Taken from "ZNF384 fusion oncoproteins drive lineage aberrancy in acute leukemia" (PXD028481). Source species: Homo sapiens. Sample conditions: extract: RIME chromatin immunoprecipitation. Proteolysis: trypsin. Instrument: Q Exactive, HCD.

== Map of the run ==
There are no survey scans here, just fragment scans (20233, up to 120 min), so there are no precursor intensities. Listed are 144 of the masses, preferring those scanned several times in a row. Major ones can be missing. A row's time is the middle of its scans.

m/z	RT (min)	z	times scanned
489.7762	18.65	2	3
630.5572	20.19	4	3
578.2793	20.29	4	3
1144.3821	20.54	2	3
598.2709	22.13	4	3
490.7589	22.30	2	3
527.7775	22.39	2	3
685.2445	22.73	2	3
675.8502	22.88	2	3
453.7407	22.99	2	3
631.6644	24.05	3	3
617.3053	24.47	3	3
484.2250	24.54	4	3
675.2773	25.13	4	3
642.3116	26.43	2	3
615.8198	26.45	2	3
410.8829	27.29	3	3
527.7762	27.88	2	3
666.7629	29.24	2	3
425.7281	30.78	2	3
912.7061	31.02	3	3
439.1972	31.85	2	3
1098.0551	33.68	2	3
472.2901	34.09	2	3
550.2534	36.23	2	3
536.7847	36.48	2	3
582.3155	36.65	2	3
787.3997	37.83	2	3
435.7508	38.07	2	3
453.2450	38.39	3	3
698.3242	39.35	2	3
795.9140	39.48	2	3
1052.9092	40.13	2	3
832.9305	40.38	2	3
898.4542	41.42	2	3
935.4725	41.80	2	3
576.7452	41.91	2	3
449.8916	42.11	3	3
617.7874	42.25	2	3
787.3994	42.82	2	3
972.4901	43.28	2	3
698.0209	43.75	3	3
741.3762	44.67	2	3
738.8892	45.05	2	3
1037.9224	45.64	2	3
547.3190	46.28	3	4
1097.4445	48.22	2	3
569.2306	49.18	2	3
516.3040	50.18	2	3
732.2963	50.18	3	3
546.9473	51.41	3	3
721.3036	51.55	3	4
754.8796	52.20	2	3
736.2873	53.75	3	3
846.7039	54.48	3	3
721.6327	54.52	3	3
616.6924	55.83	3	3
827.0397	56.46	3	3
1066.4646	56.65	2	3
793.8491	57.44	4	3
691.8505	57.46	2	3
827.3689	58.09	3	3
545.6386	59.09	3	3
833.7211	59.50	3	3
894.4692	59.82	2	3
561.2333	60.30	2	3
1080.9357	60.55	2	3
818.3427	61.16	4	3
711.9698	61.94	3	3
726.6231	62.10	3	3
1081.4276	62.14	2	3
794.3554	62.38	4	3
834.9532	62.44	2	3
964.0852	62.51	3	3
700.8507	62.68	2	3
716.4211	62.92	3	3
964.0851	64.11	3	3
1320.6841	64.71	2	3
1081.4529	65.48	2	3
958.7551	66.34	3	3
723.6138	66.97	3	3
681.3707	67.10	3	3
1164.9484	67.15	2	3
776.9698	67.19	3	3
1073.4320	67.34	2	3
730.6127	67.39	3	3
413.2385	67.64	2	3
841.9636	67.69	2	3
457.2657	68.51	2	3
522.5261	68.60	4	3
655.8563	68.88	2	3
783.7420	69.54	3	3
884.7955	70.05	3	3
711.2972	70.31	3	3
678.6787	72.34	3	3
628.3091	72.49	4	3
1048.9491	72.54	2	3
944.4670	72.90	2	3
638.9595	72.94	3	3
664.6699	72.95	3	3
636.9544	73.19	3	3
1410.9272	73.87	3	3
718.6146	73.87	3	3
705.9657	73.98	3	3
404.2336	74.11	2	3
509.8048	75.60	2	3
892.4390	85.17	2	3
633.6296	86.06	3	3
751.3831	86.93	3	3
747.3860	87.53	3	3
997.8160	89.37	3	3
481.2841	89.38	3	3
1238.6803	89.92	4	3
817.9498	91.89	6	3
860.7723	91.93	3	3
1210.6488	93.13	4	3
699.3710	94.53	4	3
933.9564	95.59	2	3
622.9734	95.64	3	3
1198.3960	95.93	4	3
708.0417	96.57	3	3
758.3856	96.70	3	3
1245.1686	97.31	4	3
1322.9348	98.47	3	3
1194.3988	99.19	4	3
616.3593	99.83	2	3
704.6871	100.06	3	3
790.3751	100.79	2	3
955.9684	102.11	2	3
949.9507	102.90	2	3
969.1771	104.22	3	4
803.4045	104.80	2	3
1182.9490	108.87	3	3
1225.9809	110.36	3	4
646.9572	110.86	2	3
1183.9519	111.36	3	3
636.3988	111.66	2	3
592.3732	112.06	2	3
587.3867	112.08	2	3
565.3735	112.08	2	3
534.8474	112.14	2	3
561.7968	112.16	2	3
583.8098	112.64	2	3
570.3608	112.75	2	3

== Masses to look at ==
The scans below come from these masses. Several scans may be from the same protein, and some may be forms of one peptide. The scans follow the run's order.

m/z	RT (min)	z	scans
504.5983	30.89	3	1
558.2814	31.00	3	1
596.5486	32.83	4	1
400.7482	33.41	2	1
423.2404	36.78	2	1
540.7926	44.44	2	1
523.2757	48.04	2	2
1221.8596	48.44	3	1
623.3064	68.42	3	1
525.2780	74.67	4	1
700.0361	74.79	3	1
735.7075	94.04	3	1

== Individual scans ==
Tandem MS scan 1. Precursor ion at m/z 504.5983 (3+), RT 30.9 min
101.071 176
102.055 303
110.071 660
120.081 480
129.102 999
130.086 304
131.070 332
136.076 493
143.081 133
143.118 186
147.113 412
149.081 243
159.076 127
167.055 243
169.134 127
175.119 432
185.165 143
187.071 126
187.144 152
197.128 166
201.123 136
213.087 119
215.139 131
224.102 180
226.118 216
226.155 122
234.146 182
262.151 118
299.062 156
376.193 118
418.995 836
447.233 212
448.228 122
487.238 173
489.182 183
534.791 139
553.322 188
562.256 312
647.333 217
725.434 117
Peptide: GSVEAASNAHLLQSK [90%]
Interpreted peaks:
| m/z | ion |
|---|---|
| 101.071 | imm. Q |
| 102.055 | imm. E |
| 110.071 | imm. H |
| 129.102 | y1-H2O |
| 130.086 | y1-NH3 |
| 147.113 | y1 |
| 226.118 | b3-H2O |
| 234.146 | y2 |
| 534.791 | y10²⁺ |
| 725.434 | y6 |

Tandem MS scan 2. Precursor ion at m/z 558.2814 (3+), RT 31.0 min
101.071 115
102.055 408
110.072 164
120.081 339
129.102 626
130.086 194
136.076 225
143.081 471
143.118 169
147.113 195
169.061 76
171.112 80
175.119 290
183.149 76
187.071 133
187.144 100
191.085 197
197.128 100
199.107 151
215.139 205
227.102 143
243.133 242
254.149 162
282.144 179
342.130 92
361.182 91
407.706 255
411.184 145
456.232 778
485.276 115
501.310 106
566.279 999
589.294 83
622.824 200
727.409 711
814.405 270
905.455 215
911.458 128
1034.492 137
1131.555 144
Peptide: EGLELPEDEEEKKK [90%]
Interpreted peaks:
| m/z | ion |
|---|---|
| 102.055 | a1 |
| 129.102 | y1-H2O |
| 130.086 | y1-NH3 |
| 147.113 | y1 |
| 169.061 | b2-H2O |
| 187.071 | b2 |
| 282.144 | b3-H2O |
| 342.130 | int. PED |
| 411.184 | b4-H2O |
| 566.279 | y9²⁺ |
| 622.824 | y10²⁺ |
| 905.455 | y7 |
| 1034.492 | y8 |
| 1131.555 | y9 |

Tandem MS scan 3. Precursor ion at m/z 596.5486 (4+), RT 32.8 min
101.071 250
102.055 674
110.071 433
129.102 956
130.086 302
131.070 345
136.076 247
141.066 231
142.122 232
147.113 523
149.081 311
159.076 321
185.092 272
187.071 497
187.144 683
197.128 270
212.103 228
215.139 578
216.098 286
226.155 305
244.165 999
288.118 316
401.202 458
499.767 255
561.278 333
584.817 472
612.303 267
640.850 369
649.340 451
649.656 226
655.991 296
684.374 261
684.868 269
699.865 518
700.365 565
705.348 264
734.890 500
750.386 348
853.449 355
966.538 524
Peptide: LTADPGGSSETSSQVLENHTKPK [90%]
Interpreted peaks:
| m/z | ion |
|---|---|
| 101.071 | imm. Q |
| 102.055 | imm. E |
| 110.071 | imm. H |
| 129.102 | y1-H2O |
| 130.086 | y1-NH3 |
| 147.113 | y1 |
| 159.076 | int. AD-CO |
| 187.071 | int. AD |
| 187.144 | a2 |
| 197.128 | b2-H2O |
| 212.103 | int. PGG |
| 215.139 | b2 |
| 216.098 | int. SQ |
| 226.155 | y2-H2O |
| 244.165 | y2 |
| 288.118 | int. TAD |
| 401.202 | b4 |
| 612.303 | b7 |
| 640.850 | y11²⁺ |
| 684.374 | y12²⁺ |
| 734.890 | y13²⁺ |
| 853.449 | y7 |
| 966.538 | y8 |

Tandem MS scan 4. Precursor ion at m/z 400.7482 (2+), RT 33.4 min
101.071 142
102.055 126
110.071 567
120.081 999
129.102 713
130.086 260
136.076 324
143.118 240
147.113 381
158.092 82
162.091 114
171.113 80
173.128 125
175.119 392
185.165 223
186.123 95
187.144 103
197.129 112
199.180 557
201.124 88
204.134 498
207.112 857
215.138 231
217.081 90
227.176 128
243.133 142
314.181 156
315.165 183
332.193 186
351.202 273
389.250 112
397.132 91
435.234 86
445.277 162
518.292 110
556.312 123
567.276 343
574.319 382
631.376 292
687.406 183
Peptide: LLEIQGK [99%]
Interpreted peaks:
| m/z | ion |
|---|---|
| 101.071 | imm. Q |
| 102.055 | imm. E |
| 129.102 | y1-H2O |
| 130.086 | y1-NH3 |
| 147.113 | y1 |
| 186.123 | y2-H2O |
| 199.180 | a2 |
| 204.134 | y2 |
| 227.176 | b2 |
| 314.181 | y3-H2O |
| 315.165 | y3-NH3 |
| 332.193 | y3 |
| 445.277 | y4 |
| 556.312 | y5-H2O |
| 574.319 | y5 |
| 687.406 | y6 |

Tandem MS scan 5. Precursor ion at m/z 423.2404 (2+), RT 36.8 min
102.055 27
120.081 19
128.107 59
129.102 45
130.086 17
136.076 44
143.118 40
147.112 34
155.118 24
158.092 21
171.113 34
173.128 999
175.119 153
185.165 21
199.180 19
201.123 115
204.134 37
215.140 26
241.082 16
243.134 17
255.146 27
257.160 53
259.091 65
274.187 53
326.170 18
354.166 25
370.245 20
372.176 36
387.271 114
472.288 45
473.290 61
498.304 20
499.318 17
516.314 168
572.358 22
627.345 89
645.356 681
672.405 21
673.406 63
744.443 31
Peptide: SIEEIVR [99%]
Interpreted peaks:
| m/z | ion |
|---|---|
| 102.055 | imm. E |
| 158.092 | y1-NH3 |
| 173.128 | a2 |
| 175.119 | y1 |
| 201.123 | b2 |
| 215.140 | int. IE-CO |
| 241.082 | int. EE-H2O |
| 243.134 | int. IE |
| 257.160 | y2-NH3 |
| 259.091 | int. EE |
| 274.187 | y2 |
| 354.166 | int. IEE-H2O |
| 370.245 | y3-NH3 |
| 372.176 | int. IEE |
| 387.271 | y3 |
| 498.304 | y4-H2O |
| 516.314 | y4 |
| 627.345 | y5-H2O |
| 645.356 | y5 |

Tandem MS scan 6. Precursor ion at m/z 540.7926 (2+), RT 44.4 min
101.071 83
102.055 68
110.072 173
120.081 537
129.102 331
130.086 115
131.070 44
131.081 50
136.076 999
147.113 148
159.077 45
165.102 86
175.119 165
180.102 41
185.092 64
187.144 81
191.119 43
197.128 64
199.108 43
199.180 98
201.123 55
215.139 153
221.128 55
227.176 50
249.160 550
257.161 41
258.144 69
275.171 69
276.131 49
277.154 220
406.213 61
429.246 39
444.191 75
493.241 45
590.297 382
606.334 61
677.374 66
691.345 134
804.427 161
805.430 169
Peptide: YLLTPSMQK [99%]
Interpreted peaks:
| m/z | ion |
|---|---|
| 101.071 | imm. Q |
| 129.102 | y1-H2O |
| 130.086 | y1-NH3 |
| 136.076 | imm. Y |
| 147.113 | y1 |
| 185.092 | int. PS |
| 187.144 | int. LT-CO |
| 197.128 | int. LT-H2O |
| 199.108 | int. TP |
| 199.180 | int. LL-CO |
| 215.139 | int. LT |
| 227.176 | int. LL |
| 249.160 | a2 |
| 257.161 | y2-H2O |
| 258.144 | y2-NH3 |
| 275.171 | y2 |
| 277.154 | b2 |
| 406.213 | y3 |
| 444.191 | int. PSMQ |
| 493.241 | y4 |
| 590.297 | y5 |
| 691.345 | y6 |
| 804.427 | y7 |

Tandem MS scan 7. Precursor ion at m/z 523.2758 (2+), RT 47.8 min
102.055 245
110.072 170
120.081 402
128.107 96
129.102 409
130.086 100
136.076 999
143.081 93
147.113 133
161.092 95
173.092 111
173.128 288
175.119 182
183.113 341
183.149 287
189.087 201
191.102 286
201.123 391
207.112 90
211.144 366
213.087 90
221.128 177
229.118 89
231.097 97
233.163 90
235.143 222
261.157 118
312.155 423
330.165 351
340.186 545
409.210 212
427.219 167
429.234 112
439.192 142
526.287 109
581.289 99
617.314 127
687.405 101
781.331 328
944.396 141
Peptide: ESLVAGQWR [90%]
Interpreted peaks:
| m/z | ion |
|---|---|
| 102.055 | a1 |
| 175.119 | y1 |
| 189.087 | a2 |
| 312.155 | b3-H2O |
| 330.165 | b3 |
| 429.234 | b4 |
| 617.314 | y5 |

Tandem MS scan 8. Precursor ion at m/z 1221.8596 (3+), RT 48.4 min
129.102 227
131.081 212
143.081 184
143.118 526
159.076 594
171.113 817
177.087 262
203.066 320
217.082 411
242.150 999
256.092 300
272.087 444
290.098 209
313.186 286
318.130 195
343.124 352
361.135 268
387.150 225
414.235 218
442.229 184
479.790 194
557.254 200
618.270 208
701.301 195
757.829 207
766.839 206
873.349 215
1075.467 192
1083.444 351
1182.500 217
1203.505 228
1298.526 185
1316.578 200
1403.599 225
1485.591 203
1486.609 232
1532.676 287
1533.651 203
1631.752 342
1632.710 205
Peptide: GLAAEDSGGDSKDLSEVSETTESTDVKDSSEASDSAS [90%]
Interpreted peaks:
| m/z | ion |
|---|---|
| 143.081 | int. AA |
| 143.118 | a2 |
| 159.076 | y2-H2O |
| 171.113 | b2 |
| 177.087 | y2 |
| 203.066 | int. DS |
| 217.082 | int. SE |
| 242.150 | b3 |
| 272.087 | int. DSS-H2O |
| 290.098 | int. DSS |
| 313.186 | b4 |
| 318.130 | int. SET |
| 361.135 | y4-H2O |
| 387.150 | int. AAED |
| 414.235 | a5 |
| 442.229 | b5 |
| 557.254 | b6 |
| 701.301 | b8 |
| 757.829 | b16-H2O²⁺ |
| 766.839 | b16²⁺ |
| 873.349 | b10 |
| 1083.444 | y11 |
| 1182.500 | y12 |
| 1203.505 | b13 |
| 1316.578 | b14 |
| 1403.599 | b28-H2O²⁺ |
| 1485.591 | y15 |
| 1532.676 | b16 |
| 1631.752 | b17 |

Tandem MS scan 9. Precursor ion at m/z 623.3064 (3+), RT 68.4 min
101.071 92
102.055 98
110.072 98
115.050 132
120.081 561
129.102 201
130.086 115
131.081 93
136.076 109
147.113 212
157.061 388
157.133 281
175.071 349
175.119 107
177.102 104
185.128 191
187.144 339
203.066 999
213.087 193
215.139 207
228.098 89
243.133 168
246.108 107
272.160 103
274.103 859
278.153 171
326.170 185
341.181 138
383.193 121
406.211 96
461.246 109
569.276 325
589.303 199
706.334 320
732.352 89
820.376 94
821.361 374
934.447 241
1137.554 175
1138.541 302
Peptide: SDALETLGFLNHYQMK isolated at M+1 [90%]
Interpreted peaks:
| m/z | ion |
|---|---|
| 101.071 | imm. Q |
| 102.055 | imm. E |
| 110.072 | imm. H |
| 120.081 | imm. F |
| 129.102 | y1-H2O |
| 130.086 | y1-NH3 |
| 136.076 | imm. Y |
| 147.113 | y1 |
| 157.133 | int. AL-CO |
| 175.071 | a2 |
| 185.128 | int. AL |
| 187.144 | int. TL-CO |
| 203.066 | b2 |
| 215.139 | int. TL |
| 243.133 | int. LE |
| 246.108 | a3 |
| 272.160 | int. TLG |
| 274.103 | b3 |
| 278.153 | y2 |
| 406.211 | y3 |
| 569.276 | y4 |
| 706.334 | y5 |
| 732.352 | y12-NH3²⁺ |
| 820.376 | y6 |
| 934.447 | b9 |
| 1137.554 | y9 |

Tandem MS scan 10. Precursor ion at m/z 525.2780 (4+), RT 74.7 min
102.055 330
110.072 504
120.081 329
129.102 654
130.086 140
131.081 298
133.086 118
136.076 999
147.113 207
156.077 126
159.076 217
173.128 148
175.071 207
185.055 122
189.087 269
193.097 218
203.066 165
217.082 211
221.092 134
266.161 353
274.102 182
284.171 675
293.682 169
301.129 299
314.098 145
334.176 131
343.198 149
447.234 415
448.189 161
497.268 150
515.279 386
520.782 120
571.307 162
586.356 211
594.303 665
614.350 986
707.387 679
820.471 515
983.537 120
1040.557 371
Peptide: ASIKDVLDSEGYLLFYHK [99%]
Interpreted peaks:
| m/z | ion |
|---|---|
| 102.055 | imm. E |
| 110.072 | imm. H |
| 120.081 | imm. F |
| 129.102 | y1-H2O |
| 130.086 | y1-NH3 |
| 131.081 | a2 |
| 136.076 | imm. Y |
| 147.113 | y1 |
| 159.076 | b2 |
| 175.071 | int. DS-CO |
| 185.055 | int. DS-H2O |
| 189.087 | int. SE-CO |
| 193.097 | int. GY-CO |
| 203.066 | int. DS |
| 217.082 | int. SE |
| 221.092 | int. GY |
| 266.161 | y2-H2O |
| 274.102 | int. SEG |
| 284.171 | y2 |
| 301.129 | int. YH |
| 334.176 | int. GYL |
| 343.198 | int. KDV |
| 447.234 | y3 |
| 497.268 | b5-H2O |
| 515.279 | b5 |
| 520.782 | y8²⁺ |
| 586.356 | a6 |
| 594.303 | y4 |
| 614.350 | b6 |
| 707.387 | y5 |
| 820.471 | y6 |
| 983.537 | y7 |
| 1040.557 | y8 |

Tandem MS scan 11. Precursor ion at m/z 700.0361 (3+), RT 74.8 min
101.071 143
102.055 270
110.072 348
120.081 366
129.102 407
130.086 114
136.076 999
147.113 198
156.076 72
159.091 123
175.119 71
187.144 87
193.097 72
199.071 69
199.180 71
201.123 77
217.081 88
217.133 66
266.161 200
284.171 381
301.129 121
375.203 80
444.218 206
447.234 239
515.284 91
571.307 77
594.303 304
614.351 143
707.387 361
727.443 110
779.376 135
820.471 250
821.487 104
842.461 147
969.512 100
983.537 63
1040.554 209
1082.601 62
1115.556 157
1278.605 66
Same neutral mass as scan 10, at another charge and at about the same time. Shared peaks include scan 10's y1, y2, y3, y4, y5, y6, y7 and y8.
Peptide: ASIKDVLDSEGYLLFYHK [99%]
Interpreted peaks:
| m/z | ion |
|---|---|
| 102.055 | imm. E |
| 110.072 | imm. H |
| 120.081 | imm. F |
| 129.102 | y1-H2O |
| 130.086 | y1-NH3 |
| 136.076 | imm. Y |
| 147.113 | y1 |
| 199.071 | int. SE-H2O |
| 201.123 | int. SI |
| 217.081 | int. SE |
| 266.161 | y2-H2O |
| 284.171 | y2 |
| 301.129 | int. YH |
| 447.234 | y3 |
| 515.284 | b5 |
| 594.303 | y4 |
| 614.351 | b6 |
| 707.387 | y5 |
| 820.471 | y6 |
| 842.461 | b8 |
| 983.537 | y7 |
| 1040.554 | y8 |
| 1115.556 | b11 |

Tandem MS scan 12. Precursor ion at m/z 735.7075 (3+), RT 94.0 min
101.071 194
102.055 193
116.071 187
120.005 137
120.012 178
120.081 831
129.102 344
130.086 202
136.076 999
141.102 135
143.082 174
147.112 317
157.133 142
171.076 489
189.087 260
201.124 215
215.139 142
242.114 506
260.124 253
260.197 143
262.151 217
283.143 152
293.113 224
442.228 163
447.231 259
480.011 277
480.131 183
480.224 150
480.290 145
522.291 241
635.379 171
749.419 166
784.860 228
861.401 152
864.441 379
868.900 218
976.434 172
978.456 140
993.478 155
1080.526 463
Peptide: STAISLFYELSENDLN[Deamidated]FIK [90%] / STAISLFYELSEN[Deamidated]DLNFIK [5%]
Interpreted peaks (first sequence):
| m/z | ion |
|---|---|
| 102.055 | imm. E |
| 120.081 | imm. F |
| 129.102 | y1-H2O |
| 130.086 | y1-NH3 |
| 136.076 | imm. Y |
| 147.112 | y1 |
| 171.076 | b2-H2O |
| 189.087 | b2 |
| 201.124 | int. IS |
| 242.114 | b3-H2O |
| 260.124 | b3 |
| 260.197 | y2 |
| 293.113 | int. YE |
| 442.228 | b5-H2O |
| 522.291 | y4 |
| 635.379 | y5 |
| 864.441 | y7 |
| 993.478 | y8 |
| 1080.526 | y9 |

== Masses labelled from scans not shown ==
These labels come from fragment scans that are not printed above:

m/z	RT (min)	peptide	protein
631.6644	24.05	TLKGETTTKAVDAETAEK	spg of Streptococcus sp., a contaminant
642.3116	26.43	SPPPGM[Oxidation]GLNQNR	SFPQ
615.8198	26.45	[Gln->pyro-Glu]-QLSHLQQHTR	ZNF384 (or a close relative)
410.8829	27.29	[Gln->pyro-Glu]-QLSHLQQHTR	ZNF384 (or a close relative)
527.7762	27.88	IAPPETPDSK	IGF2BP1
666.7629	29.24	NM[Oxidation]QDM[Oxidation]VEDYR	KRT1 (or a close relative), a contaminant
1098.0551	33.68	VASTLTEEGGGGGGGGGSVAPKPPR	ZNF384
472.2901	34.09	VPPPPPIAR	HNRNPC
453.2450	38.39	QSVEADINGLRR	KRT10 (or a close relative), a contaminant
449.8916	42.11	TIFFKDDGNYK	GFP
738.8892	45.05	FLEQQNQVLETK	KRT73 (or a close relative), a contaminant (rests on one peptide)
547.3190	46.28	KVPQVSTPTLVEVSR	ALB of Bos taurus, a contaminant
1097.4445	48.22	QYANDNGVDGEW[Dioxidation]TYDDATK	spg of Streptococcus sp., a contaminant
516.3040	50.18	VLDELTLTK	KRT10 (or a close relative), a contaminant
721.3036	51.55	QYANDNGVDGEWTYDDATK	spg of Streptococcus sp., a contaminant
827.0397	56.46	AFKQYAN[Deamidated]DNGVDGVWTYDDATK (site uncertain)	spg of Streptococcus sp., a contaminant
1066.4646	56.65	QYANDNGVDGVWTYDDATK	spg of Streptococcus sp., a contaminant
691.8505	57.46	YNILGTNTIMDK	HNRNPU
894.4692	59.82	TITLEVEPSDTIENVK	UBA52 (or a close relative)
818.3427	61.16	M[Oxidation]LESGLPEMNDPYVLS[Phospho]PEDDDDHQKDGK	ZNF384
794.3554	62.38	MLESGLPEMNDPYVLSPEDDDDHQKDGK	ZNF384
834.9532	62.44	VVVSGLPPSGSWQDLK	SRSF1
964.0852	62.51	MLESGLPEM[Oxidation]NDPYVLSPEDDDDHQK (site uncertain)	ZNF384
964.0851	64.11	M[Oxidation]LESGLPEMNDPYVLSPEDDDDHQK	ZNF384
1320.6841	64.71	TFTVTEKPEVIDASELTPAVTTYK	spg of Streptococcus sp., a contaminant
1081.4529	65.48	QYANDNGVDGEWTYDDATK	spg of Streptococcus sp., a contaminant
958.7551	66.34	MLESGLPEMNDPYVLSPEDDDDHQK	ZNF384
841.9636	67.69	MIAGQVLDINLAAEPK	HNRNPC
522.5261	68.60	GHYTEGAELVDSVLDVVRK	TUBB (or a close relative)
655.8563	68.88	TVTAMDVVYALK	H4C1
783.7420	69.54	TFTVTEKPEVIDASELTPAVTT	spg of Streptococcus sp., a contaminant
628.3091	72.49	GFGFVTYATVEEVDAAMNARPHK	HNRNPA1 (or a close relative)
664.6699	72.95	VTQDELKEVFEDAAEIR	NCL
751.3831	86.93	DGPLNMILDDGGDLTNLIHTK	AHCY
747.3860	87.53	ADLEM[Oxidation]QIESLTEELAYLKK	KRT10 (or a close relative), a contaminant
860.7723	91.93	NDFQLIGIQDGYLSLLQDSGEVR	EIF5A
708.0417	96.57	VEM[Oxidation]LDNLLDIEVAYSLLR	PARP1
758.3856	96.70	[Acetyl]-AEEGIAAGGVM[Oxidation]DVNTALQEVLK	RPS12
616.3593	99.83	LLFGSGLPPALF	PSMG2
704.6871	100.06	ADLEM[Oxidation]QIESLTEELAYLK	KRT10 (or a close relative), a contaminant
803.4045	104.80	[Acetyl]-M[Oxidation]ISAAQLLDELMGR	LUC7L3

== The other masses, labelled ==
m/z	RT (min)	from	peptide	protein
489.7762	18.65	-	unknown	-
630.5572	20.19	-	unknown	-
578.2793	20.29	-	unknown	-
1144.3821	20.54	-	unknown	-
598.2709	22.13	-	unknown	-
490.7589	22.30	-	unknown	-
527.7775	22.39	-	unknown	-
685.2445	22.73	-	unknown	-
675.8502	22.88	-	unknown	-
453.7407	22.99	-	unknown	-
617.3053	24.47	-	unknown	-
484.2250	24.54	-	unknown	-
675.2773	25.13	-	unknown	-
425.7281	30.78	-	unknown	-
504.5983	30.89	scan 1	GSVEAASNAHLLQSK	RREB1
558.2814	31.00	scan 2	EGLELPEDEEEKKK	HSP90AB1 (or a close relative)
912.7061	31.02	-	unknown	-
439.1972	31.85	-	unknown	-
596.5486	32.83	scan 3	LTADPGGSSETSSQVLENHTKPK	XPC
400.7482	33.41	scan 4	LLEIQGK	GTF3C4
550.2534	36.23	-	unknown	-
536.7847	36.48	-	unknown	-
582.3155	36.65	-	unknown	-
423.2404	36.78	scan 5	SIEEIVR	FEN1
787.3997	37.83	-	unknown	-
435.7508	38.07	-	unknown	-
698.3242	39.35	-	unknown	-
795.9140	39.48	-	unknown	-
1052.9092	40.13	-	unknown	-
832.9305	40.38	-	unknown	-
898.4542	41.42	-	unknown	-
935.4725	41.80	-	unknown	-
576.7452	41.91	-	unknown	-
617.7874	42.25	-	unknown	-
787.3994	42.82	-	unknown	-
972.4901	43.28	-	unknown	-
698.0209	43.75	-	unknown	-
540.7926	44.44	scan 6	YLLTPSMQK	PSMG2
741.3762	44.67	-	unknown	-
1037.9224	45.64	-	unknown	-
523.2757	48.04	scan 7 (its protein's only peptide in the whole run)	ESLVAGQWR	CYP21A2 (rests on one peptide)
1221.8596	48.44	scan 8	GLAAEDSGGDSKDLSEVSETTESTDVKDSSEASDSAS	NAA10
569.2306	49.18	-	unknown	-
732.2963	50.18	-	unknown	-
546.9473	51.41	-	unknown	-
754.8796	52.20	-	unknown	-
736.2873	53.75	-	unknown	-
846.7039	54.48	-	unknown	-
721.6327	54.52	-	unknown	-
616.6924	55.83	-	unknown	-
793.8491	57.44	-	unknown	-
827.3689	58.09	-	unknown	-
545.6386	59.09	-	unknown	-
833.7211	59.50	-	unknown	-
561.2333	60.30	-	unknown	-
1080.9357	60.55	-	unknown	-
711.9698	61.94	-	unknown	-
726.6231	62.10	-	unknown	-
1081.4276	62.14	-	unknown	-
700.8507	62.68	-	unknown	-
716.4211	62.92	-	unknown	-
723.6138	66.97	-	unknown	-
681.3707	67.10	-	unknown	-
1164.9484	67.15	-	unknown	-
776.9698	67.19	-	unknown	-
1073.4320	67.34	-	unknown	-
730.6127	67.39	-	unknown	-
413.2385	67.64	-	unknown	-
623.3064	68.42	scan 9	SDALETLGFLNHYQMK isolated at M+1	HNRNPL
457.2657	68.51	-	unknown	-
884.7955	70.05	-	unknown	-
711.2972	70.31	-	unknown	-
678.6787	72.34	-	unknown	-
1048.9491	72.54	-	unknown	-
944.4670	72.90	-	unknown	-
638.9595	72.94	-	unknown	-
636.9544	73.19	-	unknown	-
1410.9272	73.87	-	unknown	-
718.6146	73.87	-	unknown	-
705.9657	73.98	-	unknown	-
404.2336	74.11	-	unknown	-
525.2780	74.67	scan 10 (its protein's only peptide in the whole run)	ASIKDVLDSEGYLLFYHK	USP27X (or a close relative) (rests on one peptide)
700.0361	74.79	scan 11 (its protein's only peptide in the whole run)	ASIKDVLDSEGYLLFYHK	USP27X (or a close relative) (rests on one peptide)
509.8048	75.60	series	likely an ethoxylated polymer, one of a series 44.026 Da apart in neutral mass	-
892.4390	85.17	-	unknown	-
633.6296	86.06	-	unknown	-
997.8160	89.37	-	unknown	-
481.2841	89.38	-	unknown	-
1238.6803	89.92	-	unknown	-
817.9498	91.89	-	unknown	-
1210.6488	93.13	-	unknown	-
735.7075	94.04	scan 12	STAISLFYELSENDLN[Deamidated]FIK (site uncertain)	EEF2
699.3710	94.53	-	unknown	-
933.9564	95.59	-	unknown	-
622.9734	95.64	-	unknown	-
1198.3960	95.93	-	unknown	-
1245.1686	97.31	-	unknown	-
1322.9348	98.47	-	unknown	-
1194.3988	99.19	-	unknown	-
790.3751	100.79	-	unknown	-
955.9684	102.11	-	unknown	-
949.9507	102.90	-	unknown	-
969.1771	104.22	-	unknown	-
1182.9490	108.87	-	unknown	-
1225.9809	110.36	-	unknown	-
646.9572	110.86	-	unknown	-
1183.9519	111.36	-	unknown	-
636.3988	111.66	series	likely an ethoxylated polymer, one of a series 44.026 Da apart in neutral mass	-
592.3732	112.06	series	likely an ethoxylated polymer, one of a series 44.026 Da apart in neutral mass	-
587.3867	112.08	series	likely an ethoxylated polymer, one of a series 44.026 Da apart in neutral mass	-
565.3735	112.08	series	likely an ethoxylated polymer, one of a series 44.026 Da apart in neutral mass	-
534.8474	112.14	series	likely an ethoxylated polymer, one of a series 44.026 Da apart in neutral mass	-
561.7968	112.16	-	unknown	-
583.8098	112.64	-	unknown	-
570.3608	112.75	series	likely an ethoxylated polymer, one of a series 44.026 Da apart in neutral mass	-